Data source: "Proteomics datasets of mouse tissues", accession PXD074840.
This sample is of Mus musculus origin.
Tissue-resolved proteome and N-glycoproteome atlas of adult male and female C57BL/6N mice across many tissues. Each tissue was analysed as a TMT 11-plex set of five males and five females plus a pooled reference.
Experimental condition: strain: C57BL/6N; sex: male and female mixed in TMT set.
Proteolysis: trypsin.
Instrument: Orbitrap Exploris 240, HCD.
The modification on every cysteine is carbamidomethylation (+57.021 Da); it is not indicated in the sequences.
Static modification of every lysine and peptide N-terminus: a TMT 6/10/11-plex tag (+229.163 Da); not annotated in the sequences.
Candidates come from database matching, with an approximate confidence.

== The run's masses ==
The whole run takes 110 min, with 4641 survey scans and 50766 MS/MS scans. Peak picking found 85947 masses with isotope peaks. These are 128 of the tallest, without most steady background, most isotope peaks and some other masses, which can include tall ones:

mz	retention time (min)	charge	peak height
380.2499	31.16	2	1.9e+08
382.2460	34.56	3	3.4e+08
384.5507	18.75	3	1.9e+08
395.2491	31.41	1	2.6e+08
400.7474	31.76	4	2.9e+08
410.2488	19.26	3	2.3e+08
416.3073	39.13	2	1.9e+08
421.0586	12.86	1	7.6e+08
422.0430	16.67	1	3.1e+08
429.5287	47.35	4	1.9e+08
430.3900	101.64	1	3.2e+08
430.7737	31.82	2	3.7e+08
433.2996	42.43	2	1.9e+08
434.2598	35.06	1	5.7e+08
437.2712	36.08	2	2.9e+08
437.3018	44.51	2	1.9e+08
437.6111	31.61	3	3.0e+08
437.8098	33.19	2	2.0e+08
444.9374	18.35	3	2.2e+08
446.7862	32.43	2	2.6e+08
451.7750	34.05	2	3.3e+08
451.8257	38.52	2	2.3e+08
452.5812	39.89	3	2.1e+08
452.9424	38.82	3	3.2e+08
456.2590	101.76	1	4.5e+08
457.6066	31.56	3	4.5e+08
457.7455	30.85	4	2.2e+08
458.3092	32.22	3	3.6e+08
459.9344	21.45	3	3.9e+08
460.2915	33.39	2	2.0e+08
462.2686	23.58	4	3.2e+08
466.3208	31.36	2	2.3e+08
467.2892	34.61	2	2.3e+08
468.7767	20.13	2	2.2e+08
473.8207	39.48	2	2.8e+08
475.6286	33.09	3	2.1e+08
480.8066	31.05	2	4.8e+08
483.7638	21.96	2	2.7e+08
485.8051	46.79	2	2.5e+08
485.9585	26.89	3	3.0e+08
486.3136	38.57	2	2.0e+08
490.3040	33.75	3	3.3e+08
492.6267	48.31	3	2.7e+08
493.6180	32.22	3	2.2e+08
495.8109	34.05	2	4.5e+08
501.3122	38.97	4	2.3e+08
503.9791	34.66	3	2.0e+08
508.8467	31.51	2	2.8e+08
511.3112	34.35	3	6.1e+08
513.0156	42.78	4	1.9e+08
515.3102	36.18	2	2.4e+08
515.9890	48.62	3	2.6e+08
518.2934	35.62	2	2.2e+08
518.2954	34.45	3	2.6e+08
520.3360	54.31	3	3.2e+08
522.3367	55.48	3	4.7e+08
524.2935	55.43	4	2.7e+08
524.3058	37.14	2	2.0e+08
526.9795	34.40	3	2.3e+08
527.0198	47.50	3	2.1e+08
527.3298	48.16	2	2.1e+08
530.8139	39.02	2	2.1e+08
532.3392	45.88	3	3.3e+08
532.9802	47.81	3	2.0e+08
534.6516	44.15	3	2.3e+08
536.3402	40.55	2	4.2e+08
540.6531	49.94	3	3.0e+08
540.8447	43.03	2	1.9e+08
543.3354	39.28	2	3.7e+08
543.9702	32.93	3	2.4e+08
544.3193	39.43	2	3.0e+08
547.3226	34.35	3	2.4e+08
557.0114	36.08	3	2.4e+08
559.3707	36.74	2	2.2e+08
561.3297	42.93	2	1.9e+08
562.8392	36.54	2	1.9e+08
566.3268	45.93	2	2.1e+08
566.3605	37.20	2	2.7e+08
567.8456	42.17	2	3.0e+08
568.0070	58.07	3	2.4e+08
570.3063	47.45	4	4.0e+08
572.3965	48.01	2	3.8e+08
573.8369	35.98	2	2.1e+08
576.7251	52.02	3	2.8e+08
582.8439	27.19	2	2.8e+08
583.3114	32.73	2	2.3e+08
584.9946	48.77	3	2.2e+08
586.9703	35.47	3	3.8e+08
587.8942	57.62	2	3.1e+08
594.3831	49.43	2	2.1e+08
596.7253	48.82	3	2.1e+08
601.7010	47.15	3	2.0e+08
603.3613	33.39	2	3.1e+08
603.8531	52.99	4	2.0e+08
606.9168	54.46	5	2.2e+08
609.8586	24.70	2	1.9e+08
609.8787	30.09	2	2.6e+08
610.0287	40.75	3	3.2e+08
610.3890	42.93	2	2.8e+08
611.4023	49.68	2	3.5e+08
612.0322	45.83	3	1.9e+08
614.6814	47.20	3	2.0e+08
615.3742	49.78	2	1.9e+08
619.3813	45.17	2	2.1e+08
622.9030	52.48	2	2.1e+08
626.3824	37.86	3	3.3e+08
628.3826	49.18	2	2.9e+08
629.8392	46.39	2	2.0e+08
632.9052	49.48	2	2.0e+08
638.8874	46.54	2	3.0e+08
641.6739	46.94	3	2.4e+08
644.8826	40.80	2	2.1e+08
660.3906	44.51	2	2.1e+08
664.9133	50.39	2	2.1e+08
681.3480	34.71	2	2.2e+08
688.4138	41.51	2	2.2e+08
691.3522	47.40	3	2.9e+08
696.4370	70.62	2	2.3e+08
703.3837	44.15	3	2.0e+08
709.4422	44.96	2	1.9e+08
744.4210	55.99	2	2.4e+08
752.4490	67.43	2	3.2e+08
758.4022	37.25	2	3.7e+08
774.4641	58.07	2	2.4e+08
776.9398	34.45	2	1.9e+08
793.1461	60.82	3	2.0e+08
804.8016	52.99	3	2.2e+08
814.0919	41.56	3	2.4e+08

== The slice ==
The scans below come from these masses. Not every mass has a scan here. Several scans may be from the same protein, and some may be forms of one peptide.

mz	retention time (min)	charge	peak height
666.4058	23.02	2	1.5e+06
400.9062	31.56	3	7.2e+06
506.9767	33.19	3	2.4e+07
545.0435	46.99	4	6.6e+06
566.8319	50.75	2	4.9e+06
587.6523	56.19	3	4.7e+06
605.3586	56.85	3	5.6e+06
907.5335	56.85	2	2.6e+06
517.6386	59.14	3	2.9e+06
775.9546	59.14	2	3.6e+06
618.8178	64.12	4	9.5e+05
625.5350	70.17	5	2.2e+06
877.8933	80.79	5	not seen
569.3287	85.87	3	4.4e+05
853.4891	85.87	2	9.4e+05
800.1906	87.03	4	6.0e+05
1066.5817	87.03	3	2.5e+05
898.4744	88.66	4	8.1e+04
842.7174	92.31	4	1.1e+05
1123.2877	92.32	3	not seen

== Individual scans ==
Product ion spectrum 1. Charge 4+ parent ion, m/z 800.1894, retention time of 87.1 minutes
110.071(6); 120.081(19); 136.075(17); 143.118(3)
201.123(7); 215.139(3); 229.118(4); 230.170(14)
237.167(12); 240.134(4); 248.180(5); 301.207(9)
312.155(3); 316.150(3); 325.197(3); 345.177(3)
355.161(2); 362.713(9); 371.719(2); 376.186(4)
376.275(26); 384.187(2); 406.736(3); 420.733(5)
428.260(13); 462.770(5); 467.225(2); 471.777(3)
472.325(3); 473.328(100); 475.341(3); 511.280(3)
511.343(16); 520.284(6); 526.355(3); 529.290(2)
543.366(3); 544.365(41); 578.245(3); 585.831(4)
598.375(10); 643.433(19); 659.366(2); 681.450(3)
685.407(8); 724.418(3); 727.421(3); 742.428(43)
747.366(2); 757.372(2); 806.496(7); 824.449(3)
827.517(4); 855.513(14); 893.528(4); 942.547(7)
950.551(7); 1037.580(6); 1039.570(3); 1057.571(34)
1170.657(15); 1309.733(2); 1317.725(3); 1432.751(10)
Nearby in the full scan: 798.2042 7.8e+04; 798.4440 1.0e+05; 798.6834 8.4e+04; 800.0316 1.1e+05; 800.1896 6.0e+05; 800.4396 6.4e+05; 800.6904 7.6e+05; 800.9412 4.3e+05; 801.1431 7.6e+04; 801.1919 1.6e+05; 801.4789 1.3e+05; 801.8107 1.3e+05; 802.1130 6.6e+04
Best candidate: APISSGLSDLFDLTSGVGTLSGSYVAPK
Match confidence: confident
Annotated peaks: 376.275 -> y1; 473.328 -> y2; 237.167 -> y2²⁺; 544.365 -> y3; 643.433 -> y4; 806.496 -> y5; 893.528 -> y6; 950.551 -> y7; 1037.580 -> y8; 301.207 -> b1; 511.343 -> b3; 598.375 -> b4; 685.407 -> b5; 742.428 -> b6; 855.513 -> b7; 942.547 -> b8; 1057.571 -> b9; 1170.657 -> b10; 1317.725 -> b11; 1432.751 -> b12; 526.355 -> y3-H2O; 724.418 -> b6-H2O; 1039.570 -> b9-H2O; 827.517 -> a7; 201.123 -> internal IS; 215.139 -> internal LT; 229.118 -> internal DL; 316.150 -> internal LSD; 345.177 -> internal ISSG; 376.186 -> internal DLF; 120.081 -> imm(F); 136.075 -> imm(Y); 230.170 -> tag ion

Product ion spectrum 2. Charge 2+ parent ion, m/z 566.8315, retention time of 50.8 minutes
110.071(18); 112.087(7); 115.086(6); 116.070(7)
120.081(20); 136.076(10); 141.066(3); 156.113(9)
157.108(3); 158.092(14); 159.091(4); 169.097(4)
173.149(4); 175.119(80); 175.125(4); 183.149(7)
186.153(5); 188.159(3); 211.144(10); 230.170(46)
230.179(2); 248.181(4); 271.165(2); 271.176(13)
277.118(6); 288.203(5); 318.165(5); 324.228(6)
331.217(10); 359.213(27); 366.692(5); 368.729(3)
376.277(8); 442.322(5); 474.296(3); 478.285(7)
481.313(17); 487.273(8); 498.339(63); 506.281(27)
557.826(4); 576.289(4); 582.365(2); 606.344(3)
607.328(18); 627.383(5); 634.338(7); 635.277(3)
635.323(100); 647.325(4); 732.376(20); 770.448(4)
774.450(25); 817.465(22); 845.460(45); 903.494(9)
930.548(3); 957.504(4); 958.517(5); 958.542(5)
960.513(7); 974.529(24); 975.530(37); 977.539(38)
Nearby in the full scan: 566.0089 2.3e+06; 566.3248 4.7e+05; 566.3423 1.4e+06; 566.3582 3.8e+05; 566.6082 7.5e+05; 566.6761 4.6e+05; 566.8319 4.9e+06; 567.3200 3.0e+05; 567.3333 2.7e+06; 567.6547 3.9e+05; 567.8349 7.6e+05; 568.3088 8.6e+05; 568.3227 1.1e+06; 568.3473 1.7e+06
Best candidate: EFEPLLR
Match confidence: confident
Annotated peaks: 175.119 -> y1; 288.203 -> y2; 498.339 -> y4; 627.383 -> y5; 774.450 -> y6; 359.213 -> b1; 506.281 -> b2; 635.323 -> b3; 732.376 -> b4; 845.460 -> b5; 958.542 -> b6; 157.108 -> y1-H2O; 158.092 -> y1-NH3; 271.176 -> y2-NH3; 481.313 -> y4-NH3; 331.217 -> a1; 478.285 -> a2; 607.328 -> a3; 817.465 -> a5; 930.548 -> a6; 557.826 -> p-H2O²⁺; 183.149 -> internal PL-CO; 211.144 -> internal PL; 277.118 -> internal FE; 324.228 -> internal PLL; 112.087 -> imm(R-NH3); 120.081 -> imm(F); 230.170 -> tag ion

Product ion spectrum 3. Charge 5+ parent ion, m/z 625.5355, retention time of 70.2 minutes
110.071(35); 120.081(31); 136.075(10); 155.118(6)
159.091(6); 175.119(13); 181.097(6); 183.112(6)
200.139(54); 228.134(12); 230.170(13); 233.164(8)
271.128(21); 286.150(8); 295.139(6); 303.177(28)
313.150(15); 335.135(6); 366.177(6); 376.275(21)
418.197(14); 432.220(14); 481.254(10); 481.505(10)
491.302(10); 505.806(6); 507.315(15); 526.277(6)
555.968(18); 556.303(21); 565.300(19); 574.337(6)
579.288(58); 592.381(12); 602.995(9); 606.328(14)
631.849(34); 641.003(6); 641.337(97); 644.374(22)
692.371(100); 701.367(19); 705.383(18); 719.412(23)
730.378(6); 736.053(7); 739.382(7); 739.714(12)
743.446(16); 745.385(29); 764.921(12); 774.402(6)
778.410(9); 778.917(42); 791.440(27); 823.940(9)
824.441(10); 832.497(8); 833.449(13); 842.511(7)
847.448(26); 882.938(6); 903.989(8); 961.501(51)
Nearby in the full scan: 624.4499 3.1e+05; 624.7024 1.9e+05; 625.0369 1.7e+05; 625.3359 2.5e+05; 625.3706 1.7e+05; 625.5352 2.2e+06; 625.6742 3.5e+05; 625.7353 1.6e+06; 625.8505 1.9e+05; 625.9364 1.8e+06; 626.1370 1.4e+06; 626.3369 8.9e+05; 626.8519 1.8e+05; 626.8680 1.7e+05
Best candidate: FFKEHDFFHLDPTNVVLFEQR
Match confidence: confident
Annotated peaks: 175.119 -> y1; 303.177 -> y2; 432.220 -> y3; 579.288 -> y4; 692.371 -> y5; 791.440 -> y6; 505.806 -> b4²⁺; 574.337 -> b5²⁺; 631.849 -> b6²⁺; 705.383 -> b7²⁺; 778.917 -> b8²⁺; 847.448 -> b9²⁺; 565.300 -> b9³⁺; 903.989 -> b10²⁺; 602.995 -> b10³⁺; 961.501 -> b11²⁺; 641.337 -> b11³⁺; 745.385 -> b14³⁺; 778.410 -> b15³⁺; 286.150 -> y2-NH3; 295.139 -> internal PTN-H2O; 313.150 -> internal PTN; 366.177 -> internal HLD; 110.071 -> imm(H); 120.081 -> imm(F); 230.170 -> tag ion

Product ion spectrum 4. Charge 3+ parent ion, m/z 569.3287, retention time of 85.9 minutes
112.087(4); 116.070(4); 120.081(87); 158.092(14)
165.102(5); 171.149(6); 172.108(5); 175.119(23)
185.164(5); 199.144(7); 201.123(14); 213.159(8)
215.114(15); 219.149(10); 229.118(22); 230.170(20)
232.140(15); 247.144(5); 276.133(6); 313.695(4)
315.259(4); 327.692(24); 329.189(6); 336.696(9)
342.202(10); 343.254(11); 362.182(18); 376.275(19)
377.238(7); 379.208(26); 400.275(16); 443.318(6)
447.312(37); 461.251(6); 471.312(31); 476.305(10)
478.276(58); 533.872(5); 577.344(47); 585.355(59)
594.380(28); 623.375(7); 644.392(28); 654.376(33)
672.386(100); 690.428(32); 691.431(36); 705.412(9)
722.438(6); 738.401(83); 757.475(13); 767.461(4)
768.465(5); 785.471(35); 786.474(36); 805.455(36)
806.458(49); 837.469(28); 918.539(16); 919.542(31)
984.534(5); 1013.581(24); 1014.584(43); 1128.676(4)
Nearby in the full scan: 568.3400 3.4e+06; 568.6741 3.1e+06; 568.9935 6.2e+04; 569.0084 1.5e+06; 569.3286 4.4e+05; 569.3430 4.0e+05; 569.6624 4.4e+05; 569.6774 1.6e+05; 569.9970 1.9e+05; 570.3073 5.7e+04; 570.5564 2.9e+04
Best candidate: FVFDVFQFAK
Match confidence: confident
Annotated peaks: 376.275 -> y1; 447.312 -> y2; 594.380 -> y3; 722.438 -> y4; 377.238 -> b1; 476.305 -> b2; 623.375 -> b3; 738.401 -> b4; 837.469 -> b5; 984.534 -> b6; 705.412 -> y4-NH3; 120.081 -> imm(F); 230.170 -> tag ion

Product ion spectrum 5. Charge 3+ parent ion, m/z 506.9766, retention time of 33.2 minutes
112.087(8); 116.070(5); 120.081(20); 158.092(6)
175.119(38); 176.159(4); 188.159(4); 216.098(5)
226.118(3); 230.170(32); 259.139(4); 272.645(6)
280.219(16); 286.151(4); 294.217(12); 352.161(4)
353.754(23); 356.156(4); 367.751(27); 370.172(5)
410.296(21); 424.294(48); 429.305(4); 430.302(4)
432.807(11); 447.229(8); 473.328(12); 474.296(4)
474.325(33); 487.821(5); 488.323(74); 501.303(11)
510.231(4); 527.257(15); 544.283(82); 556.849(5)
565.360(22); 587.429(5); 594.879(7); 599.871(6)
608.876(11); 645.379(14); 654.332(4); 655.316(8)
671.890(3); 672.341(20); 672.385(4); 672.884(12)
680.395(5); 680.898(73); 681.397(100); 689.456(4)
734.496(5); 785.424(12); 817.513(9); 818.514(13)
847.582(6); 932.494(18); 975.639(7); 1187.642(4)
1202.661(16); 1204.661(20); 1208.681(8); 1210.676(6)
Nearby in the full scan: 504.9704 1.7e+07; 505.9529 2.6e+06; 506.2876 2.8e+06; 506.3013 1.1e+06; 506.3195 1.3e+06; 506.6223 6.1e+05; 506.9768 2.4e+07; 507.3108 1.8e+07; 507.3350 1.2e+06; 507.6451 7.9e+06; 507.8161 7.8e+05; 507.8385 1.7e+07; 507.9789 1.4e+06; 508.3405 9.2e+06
Best candidate: KFLQPGSQR
Match confidence: confident
Annotated peaks: 175.119 -> y1; 447.229 -> y4; 544.283 -> y5; 272.645 -> y5²⁺; 672.341 -> y6; 785.424 -> y7; 932.494 -> y8; 587.429 -> b1; 294.217 -> b1²⁺; 734.496 -> b2; 367.751 -> b2²⁺; 847.582 -> b3; 424.294 -> b3²⁺; 975.639 -> b4; 488.323 -> b4²⁺; 565.360 -> b6²⁺; 608.876 -> b7²⁺; 158.092 -> y1-NH3; 286.151 -> y2-NH3; 527.257 -> y5-NH3; 654.332 -> y6-H2O; 655.316 -> y6-NH3; 556.849 -> b6-NH3²⁺; 599.871 -> b7-H2O²⁺; 501.303 -> p-NH3³⁺; 216.098 -> internal SQ; 226.118 -> internal QP; 370.172 -> internal QPGS; 112.087 -> imm(R-NH3); 120.081 -> imm(F); 230.170 -> tag ion

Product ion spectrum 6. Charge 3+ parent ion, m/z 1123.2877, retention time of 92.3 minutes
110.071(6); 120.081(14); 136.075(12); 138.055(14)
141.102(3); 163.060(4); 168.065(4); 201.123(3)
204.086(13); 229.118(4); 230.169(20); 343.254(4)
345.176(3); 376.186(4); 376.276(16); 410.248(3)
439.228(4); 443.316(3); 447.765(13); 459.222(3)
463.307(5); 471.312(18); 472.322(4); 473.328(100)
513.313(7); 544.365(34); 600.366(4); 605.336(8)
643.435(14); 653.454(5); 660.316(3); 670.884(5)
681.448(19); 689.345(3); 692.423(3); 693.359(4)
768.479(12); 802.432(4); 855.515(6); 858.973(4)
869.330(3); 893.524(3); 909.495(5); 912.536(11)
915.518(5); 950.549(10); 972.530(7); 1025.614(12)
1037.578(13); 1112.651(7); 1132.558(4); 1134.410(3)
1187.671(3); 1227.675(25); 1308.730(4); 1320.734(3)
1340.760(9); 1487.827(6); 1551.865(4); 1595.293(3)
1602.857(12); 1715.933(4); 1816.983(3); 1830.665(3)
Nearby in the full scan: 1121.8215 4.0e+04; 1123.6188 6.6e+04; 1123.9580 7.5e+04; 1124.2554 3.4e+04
Relative to scan 1, this peptide measures about 170.11 Da heavier. Shared peaks include scan 1's y1, y2, y3, y4, y6, y7 and y8. Shifted by that mass: scan 1's b1 to 471.312 (b3 here), b3 to 681.448 (b5 here), b4 to 768.479 (b6 here), b5 to 855.515 (b7 here), b6 to 912.536 (b8 here).
Best candidate: LGAPISSGLSDLFDLTSGVGTLSGSYVAPK
Match confidence: confident
Annotated peaks: 376.276 -> y1; 473.328 -> y2; 544.365 -> y3; 643.435 -> y4; 893.524 -> y6; 950.549 -> y7; 1037.578 -> y8; 1308.730 -> y11; 1551.865 -> y14; 343.254 -> b1; 471.312 -> b3; 681.448 -> b5; 768.479 -> b6; 855.515 -> b7; 912.536 -> b8; 1025.614 -> b9; 1112.651 -> b10; 1227.675 -> b11; 1340.760 -> b12; 1487.827 -> b13; 1602.857 -> b14; 1715.933 -> b15; 1816.983 -> b16; 443.316 -> a3; 653.454 -> a5; 201.123 -> internal IS; 229.118 -> internal DL; 345.176 -> internal ISSG; 376.186 -> internal DLF; 120.081 -> imm(F); 136.075 -> imm(Y); 230.169 -> tag ion

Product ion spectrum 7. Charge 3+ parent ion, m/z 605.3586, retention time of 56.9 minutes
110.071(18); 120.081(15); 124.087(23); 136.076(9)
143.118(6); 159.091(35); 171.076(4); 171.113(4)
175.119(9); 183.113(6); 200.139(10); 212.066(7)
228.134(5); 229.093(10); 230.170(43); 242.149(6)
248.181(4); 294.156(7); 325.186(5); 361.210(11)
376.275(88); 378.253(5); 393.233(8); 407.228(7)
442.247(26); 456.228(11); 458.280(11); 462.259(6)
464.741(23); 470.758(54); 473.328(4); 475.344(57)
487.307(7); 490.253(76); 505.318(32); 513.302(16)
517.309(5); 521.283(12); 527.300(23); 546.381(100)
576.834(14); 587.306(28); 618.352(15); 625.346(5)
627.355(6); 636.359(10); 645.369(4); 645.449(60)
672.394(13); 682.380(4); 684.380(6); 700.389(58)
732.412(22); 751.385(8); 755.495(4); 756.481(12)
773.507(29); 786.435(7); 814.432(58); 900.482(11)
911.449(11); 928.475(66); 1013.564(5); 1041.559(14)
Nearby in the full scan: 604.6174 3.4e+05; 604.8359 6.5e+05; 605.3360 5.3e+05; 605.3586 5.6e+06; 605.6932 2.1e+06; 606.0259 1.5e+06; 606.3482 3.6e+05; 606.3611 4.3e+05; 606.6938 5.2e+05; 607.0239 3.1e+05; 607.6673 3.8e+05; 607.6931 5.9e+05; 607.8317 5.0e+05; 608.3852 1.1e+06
Best candidate: MEPLNNLQVAVK
Match confidence: confident
Annotated peaks: 376.275 -> y1; 475.344 -> y2; 546.381 -> y3; 645.449 -> y4; 773.507 -> y5; 361.210 -> b1; 490.253 -> b2; 587.306 -> b3; 700.389 -> b4; 814.432 -> b5; 928.475 -> b6; 1041.559 -> b7; 756.481 -> y5-NH3; 682.380 -> b4-H2O; 911.449 -> b6-NH3; 462.259 -> a2; 672.394 -> a4; 786.435 -> a5; 900.482 -> a6; 1013.564 -> a7; 143.118 -> internal VA-CO; 171.113 -> internal VA; 200.139 -> internal LN-CO; 228.134 -> internal LN; 229.093 -> internal NN; 242.149 -> internal LQ; 325.186 -> internal PLN; 230.170 -> tag ion

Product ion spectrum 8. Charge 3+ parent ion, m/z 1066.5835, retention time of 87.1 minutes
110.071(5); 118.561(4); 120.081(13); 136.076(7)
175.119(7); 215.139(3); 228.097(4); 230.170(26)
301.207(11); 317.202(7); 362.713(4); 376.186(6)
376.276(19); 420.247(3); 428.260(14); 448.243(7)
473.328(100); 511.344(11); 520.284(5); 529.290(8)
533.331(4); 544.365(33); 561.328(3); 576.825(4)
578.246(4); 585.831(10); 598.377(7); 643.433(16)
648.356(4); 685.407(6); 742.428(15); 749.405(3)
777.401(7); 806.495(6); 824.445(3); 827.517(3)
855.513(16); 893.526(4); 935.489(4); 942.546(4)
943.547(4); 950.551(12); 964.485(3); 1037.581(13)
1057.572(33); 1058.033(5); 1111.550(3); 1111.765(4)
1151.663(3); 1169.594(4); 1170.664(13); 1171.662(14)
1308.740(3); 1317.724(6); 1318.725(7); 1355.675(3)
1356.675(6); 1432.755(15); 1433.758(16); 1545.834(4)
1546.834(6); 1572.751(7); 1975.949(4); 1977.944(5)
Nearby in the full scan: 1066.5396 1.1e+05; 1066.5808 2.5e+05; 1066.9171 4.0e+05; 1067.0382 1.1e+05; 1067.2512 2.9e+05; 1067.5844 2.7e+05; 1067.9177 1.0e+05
The same neutral mass as scan 1, in a different charge state and at about the same time. Shared peaks include scan 1's y1, y2, y3, y4, y5, y6, y7 and y8.
Best candidate: APISSGLSDLFDLTSGVGTLSGSYVAPK
Match confidence: confident
Annotated peaks: 376.276 -> y1; 473.328 -> y2; 544.365 -> y3; 643.433 -> y4; 806.495 -> y5; 893.526 -> y6; 950.551 -> y7; 1037.581 -> y8; 1308.740 -> y11; 301.207 -> b1; 511.344 -> b3; 598.377 -> b4; 685.407 -> b5; 742.428 -> b6; 855.513 -> b7; 942.546 -> b8; 1057.572 -> b9; 1170.664 -> b10; 1317.724 -> b11; 1432.755 -> b12; 1545.834 -> b13; 827.517 -> a7; 215.139 -> internal LT; 376.186 -> internal DLF; 120.081 -> imm(F); 136.076 -> imm(Y); 230.170 -> tag ion; 943.547 -> b8 iso1; 1171.662 -> b10 iso1; 1318.725 -> b11 iso1; 1433.758 -> b12 iso1; 1546.834 -> b13 iso1

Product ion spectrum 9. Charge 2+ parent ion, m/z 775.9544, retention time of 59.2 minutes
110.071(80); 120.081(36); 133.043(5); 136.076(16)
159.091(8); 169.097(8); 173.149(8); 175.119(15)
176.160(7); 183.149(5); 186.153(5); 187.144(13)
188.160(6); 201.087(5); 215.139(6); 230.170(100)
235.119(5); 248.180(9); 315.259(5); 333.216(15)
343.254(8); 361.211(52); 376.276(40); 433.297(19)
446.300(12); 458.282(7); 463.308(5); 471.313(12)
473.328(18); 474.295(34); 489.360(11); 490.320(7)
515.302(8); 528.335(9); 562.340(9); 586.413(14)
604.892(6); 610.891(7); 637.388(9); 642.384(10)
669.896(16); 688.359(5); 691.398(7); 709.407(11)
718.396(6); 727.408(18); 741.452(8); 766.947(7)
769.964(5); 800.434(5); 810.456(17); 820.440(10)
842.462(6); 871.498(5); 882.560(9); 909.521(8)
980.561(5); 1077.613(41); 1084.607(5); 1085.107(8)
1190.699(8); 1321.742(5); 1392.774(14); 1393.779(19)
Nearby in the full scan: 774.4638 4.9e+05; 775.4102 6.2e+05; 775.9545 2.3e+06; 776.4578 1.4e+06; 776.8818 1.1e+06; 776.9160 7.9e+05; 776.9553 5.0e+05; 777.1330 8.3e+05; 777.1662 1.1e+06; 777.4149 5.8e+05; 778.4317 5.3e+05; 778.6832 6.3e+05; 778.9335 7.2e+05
Best candidate: MLPAVTFEGK
Match confidence: confident
Annotated peaks: 376.276 -> y1; 433.297 -> y2; 562.340 -> y3; 709.407 -> y4; 810.456 -> y5; 909.521 -> y6; 980.561 -> y7; 1077.613 -> y8; 1190.699 -> y9; 361.211 -> b1; 474.295 -> b2; 642.384 -> b4; 741.452 -> b5; 691.398 -> y4-H2O; 333.216 -> a1; 446.300 -> a2; 766.947 -> p-H2O²⁺; 120.081 -> imm(F); 230.170 -> tag ion

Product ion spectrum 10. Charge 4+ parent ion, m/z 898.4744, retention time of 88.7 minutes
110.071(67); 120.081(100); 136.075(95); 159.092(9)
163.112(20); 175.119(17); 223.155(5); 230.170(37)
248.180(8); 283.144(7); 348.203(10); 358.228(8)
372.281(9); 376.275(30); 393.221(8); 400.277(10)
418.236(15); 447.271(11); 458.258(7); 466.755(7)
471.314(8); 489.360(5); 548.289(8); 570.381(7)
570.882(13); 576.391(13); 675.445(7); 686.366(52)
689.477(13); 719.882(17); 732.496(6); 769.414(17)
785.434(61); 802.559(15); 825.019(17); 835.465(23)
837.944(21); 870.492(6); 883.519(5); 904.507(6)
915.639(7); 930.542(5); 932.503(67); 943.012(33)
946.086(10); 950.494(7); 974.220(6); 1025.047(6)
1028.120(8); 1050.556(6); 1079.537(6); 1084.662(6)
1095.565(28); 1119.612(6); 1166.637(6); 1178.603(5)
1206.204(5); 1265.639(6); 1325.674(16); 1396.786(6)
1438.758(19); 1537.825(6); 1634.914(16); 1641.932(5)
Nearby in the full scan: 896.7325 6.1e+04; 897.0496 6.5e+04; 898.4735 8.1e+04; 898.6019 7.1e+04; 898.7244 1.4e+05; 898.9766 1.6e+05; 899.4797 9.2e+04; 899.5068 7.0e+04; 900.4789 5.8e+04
Best candidate: NNIDVFYFSTLYPLHVLFVEDGKMDR
Match confidence: confident
Annotated peaks: 175.119 -> y1; 835.465 -> y5; 418.236 -> y5²⁺; 950.494 -> y6; 1079.537 -> y7; 1178.603 -> y8; 1325.674 -> y9; 1438.758 -> y10; 719.882 -> y10²⁺; 1537.825 -> y11; 769.414 -> y11²⁺; 837.944 -> y12²⁺; 943.012 -> y14²⁺; 458.258 -> b2; 686.366 -> b4; 785.434 -> b5; 932.503 -> b6; 1095.565 -> b7; 904.507 -> a6; 348.203 -> internal PLH; 447.271 -> internal PLHV; 110.071 -> imm(H); 120.081 -> imm(F); 136.075 -> imm(Y); 230.170 -> tag ion

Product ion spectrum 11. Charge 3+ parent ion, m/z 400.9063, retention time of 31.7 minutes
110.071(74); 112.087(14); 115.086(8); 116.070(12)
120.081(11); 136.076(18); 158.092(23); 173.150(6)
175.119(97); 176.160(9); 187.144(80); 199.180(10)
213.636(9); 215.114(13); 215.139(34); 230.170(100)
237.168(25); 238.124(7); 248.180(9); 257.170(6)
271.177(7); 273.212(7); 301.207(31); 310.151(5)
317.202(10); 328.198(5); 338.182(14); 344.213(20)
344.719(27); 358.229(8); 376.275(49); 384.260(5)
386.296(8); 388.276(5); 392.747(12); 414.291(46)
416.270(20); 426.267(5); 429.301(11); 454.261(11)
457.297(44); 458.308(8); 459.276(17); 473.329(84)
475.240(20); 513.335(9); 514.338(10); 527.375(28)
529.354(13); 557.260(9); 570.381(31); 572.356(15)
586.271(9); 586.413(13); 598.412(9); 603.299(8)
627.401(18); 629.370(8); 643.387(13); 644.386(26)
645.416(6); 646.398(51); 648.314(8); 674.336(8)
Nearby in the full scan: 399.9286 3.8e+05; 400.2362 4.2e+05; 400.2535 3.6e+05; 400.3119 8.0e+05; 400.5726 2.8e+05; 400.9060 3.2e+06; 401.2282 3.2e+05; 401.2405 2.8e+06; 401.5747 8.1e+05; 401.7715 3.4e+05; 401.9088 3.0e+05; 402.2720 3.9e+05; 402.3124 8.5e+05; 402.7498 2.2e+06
Best candidate: ALLAQHYR
Match confidence: confident
Annotated peaks: 175.119 -> y1; 338.182 -> y2; 475.240 -> y3; 238.124 -> y3²⁺; 603.299 -> y4; 674.336 -> y5; 301.207 -> b1; 414.291 -> b2; 527.375 -> b3; 598.412 -> b4; 158.092 -> y1-NH3; 586.271 -> y4-NH3; 273.212 -> a1; 386.296 -> a2; 110.071 -> imm(H); 112.087 -> imm(R-NH3); 136.076 -> imm(Y); 230.170 -> tag ion

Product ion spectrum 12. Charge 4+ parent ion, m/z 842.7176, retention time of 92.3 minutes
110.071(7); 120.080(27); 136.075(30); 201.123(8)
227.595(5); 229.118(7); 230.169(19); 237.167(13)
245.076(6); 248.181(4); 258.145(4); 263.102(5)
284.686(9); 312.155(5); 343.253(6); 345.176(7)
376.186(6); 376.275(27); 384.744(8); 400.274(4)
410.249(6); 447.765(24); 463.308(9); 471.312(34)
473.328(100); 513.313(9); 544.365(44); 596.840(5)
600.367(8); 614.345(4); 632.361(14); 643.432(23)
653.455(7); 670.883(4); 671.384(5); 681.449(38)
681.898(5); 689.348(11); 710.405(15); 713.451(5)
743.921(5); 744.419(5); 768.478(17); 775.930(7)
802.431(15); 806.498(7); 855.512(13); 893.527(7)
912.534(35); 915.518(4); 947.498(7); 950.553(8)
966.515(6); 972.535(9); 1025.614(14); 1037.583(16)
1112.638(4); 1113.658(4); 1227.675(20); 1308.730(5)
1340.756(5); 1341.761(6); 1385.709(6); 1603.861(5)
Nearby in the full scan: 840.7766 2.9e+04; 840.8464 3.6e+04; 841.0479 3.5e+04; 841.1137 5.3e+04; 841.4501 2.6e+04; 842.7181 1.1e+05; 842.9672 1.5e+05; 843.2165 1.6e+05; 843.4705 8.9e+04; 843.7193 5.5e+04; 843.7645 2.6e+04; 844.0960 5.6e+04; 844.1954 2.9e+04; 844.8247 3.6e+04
The same neutral mass as scan 6, in a different charge state and at about the same time. Recurring here: scan 6's y1, y2, y3, y4, y6, y7, y8 and y11.
Best candidate: LGAPISSGLSDLFDLTSGVGTLSGSYVAPK
Match confidence: confident
Annotated peaks: 376.275 -> y1; 473.328 -> y2; 237.167 -> y2²⁺; 544.365 -> y3; 643.432 -> y4; 806.498 -> y5; 893.527 -> y6; 950.553 -> y7; 1037.583 -> y8; 1308.730 -> y11; 343.253 -> b1; 400.274 -> b2; 471.312 -> b3; 681.449 -> b5; 768.478 -> b6; 855.512 -> b7; 912.534 -> b8; 1025.614 -> b9; 1227.675 -> b11; 1340.756 -> b12; 653.455 -> a5; 201.123 -> internal IS; 229.118 -> internal DL; 258.145 -> internal SGL; 263.102 -> internal FD; 345.176 -> internal ISSG; 376.186 -> internal DLF; 120.080 -> imm(F); 136.075 -> imm(Y); 230.169 -> tag ion; 1341.761 -> b12 iso1

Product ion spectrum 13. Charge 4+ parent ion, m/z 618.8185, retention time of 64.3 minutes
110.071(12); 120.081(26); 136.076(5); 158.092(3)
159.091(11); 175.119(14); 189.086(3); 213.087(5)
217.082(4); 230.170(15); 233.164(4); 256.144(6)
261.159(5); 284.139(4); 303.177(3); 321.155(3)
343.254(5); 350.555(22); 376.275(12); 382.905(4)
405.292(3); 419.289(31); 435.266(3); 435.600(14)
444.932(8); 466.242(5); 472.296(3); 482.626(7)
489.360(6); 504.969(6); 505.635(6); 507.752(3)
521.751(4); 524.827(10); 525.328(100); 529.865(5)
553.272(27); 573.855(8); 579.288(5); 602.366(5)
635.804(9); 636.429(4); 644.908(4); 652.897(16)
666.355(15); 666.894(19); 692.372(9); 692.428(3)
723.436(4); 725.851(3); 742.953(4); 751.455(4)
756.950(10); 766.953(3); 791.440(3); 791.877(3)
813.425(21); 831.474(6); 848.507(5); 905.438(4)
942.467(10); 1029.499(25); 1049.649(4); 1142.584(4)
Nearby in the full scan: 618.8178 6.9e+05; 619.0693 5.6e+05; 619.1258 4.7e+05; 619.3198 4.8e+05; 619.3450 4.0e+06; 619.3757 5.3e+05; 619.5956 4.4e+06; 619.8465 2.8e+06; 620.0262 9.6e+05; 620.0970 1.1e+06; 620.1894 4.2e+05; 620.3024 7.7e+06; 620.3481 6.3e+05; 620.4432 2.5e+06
Compared with scan 3, this peptide measures about 651.40 Da lighter. Shared peaks include scan 3's y1, y2, y4, y5 and y6. Shifted by that mass, divided by the ion's charge: scan 3's b9²⁺ to 521.751 (b6²⁺ here), b11²⁺ to 635.804 (b8²⁺ here).
Best candidate: EHDFFHLDPTNVVLFEQR
Match confidence: confident
Annotated peaks: 175.119 -> y1; 303.177 -> y2; 579.288 -> y4; 692.372 -> y5; 791.440 -> y6; 905.438 -> b5; 521.751 -> b6²⁺; 635.804 -> b8²⁺; 791.877 -> b11²⁺; 158.092 -> y1-NH3; 725.851 -> b10-H2O²⁺; 110.071 -> imm(H); 120.081 -> imm(F); 230.170 -> tag ion
Another precursor seems to contribute: IHKPDPWLSEFLSQYR [z=4] - 466.242 -> y3; 553.272 -> y4; 666.355 -> y5; 813.425 -> y6; 942.467 -> y7; 1029.499 -> y8; 1049.649 -> b5; 1142.584 -> y9

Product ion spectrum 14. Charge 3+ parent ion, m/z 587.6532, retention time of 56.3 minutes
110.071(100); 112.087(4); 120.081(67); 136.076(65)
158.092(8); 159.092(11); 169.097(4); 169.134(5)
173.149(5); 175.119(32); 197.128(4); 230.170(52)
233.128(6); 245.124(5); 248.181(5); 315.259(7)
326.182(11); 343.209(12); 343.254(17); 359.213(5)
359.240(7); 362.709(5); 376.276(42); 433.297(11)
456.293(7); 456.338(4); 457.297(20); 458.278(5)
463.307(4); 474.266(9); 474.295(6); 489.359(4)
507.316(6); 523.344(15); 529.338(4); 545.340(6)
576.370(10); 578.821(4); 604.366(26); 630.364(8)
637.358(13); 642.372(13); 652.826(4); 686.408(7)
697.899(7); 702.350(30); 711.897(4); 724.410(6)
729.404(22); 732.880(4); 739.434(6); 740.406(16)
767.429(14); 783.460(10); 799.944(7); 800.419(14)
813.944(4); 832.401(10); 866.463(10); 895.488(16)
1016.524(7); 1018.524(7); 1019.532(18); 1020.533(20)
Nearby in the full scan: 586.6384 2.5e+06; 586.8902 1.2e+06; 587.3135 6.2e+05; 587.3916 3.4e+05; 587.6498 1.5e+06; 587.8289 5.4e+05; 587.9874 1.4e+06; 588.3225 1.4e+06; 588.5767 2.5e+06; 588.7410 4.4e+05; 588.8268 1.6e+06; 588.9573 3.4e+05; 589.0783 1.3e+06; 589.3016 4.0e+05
Best candidate: LNFYQHSWLPAR
Match confidence: confident
Annotated peaks: 175.119 -> y1; 343.209 -> y3; 456.293 -> y4; 642.372 -> y5; 729.404 -> y6; 866.463 -> y7; 652.826 -> y10²⁺; 343.254 -> b1; 457.297 -> b2; 604.366 -> b3; 767.429 -> b4; 895.488 -> b5; 158.092 -> y1-NH3; 326.182 -> y3-NH3; 315.259 -> a1; 576.370 -> a3; 739.434 -> a4; 169.097 -> internal PA; 110.071 -> imm(H); 112.087 -> imm(R-NH3); 120.081 -> imm(F); 136.076 -> imm(Y); 159.092 -> imm(W); 230.170 -> tag ion

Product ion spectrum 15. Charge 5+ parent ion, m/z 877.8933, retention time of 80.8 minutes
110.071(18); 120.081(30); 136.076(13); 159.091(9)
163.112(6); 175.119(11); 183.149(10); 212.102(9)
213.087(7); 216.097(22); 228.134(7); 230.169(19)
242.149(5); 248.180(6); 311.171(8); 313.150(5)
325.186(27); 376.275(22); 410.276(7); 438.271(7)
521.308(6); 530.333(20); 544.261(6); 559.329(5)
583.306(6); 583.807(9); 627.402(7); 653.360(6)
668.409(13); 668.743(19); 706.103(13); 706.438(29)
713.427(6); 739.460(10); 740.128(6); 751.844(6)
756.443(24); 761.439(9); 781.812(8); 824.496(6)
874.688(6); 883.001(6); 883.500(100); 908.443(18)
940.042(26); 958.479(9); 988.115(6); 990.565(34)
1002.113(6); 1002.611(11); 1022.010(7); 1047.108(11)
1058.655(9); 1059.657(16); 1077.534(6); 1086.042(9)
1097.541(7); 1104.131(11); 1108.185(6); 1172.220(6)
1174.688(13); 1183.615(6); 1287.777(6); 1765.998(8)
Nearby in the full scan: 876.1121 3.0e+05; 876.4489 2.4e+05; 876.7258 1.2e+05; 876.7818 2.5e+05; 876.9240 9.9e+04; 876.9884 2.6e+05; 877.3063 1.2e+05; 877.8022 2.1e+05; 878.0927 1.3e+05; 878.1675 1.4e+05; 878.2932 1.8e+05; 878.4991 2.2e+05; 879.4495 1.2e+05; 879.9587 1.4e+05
Best candidate: LFLKKPTETQELVQQVLSLATQDSDNPDLRDR
Match confidence: probable
Annotated peaks: 175.119 -> y1; 559.329 -> y4; 544.261 -> y9²⁺; 751.844 -> y13²⁺; 908.443 -> y16²⁺; 1022.010 -> y18²⁺; 1086.042 -> y19²⁺; 1002.113 -> b11²⁺; 668.409 -> b11³⁺; 1058.655 -> b12²⁺; 706.103 -> b12³⁺; 1108.185 -> b13²⁺; 1172.220 -> b14²⁺; 781.812 -> b14³⁺; 824.496 -> b15³⁺; 1077.534 -> y19-NH3²⁺; 1183.615 -> y21-NH3²⁺; 120.081 -> imm(F); 230.169 -> tag ion; 668.743 -> b11³⁺ iso1; 706.438 -> b12³⁺ iso1; 1002.611 -> b11²⁺ iso1

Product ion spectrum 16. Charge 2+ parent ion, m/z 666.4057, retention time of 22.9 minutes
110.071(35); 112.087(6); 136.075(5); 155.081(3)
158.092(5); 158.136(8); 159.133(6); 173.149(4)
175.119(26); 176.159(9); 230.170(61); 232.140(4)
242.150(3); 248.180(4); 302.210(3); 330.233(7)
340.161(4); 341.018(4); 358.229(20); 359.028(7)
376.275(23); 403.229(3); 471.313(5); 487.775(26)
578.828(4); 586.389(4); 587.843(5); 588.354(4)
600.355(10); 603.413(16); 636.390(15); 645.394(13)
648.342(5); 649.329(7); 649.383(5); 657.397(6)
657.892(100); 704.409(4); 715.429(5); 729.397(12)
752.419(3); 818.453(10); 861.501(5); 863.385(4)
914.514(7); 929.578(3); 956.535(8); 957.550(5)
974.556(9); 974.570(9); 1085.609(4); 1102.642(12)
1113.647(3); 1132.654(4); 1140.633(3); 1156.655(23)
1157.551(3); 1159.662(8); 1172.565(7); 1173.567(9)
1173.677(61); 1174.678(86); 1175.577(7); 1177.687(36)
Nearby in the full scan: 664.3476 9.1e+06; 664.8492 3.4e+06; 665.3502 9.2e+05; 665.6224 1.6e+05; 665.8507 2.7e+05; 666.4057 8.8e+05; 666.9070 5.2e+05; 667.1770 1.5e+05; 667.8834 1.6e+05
Best candidate: QIEEARK
Match confidence: possible
Annotated peaks: 376.275 -> y1; 603.413 -> y3; 861.501 -> y5; 358.229 -> b1; 471.313 -> b2; 600.355 -> b3; 729.397 -> b4; 956.535 -> b6; 586.389 -> y3-NH3; 715.429 -> y4-NH3; 957.550 -> y6-NH3; 330.233 -> a1; 657.397 -> p-H2O²⁺; 657.892 -> p-NH3²⁺; 112.087 -> imm(R-NH3); 230.170 -> tag ion

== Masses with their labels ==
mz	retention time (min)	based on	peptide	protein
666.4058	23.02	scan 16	QIEEARK (uncertain)	-
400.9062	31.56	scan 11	ALLAQHYR	Uap1l1
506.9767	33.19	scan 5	KFLQPGSQR	Gsta1 (or a close relative)
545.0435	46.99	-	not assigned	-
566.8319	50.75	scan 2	EFEPLLR	Uap1l1 (or a close relative)
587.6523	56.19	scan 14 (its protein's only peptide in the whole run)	LNFYQHSWLPAR	Myg1 (rests on one peptide)
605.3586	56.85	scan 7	MEPLNNLQVAVK	Ap1b1 (or a close relative)
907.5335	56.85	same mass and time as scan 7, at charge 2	MEPLNNLQVAVK	Ap1b1 (or a close relative)
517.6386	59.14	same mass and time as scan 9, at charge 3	MLPAVTFEGK	Uap1l1
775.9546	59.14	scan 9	MLPAVTFEGK	Uap1l1
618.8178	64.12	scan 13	EHDFFHLDPTNVVLFEQR	Uap1l1
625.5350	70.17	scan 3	FFKEHDFFHLDPTNVVLFEQR	Uap1l1
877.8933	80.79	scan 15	LFLKKPTETQELVQQVLSLATQDSDNPDLRDR	Ap1b1
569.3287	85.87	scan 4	FVFDVFQFAK	Uap1l1
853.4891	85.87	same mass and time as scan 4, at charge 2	FVFDVFQFAK	Uap1l1
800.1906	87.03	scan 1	APISSGLSDLFDLTSGVGTLSGSYVAPK	Ap1b1
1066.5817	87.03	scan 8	APISSGLSDLFDLTSGVGTLSGSYVAPK	Ap1b1
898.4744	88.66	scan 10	NNIDVFYFSTLYPLHVLFVEDGKMDR	Ap1b1
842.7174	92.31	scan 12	LGAPISSGLSDLFDLTSGVGTLSGSYVAPK	Ap1b1
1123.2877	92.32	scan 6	LGAPISSGLSDLFDLTSGVGTLSGSYVAPK	Ap1b1

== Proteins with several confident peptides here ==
- Scans 1, 6, 7, 8, 10, 12 and 15: 5 peptides of AP-1 complex subunit beta-1 (Ap1b1, O35643). These scans cover residues 491-522, 688-717 and 803-840 of its 943 residues. 1 of the peptides could also come from a close relative.
- Scans 2, 3, 4, 9, 11 and 13: 6 peptides of UDP-N-acetylhexosamine pyrophosphorylase-like protein 1 (Uap1l1, Q3TW96). These scans cover residues 180-210, 347-353, 384-393 and 426-433 of its 507 residues. 1 of the peptides could also come from a close relative.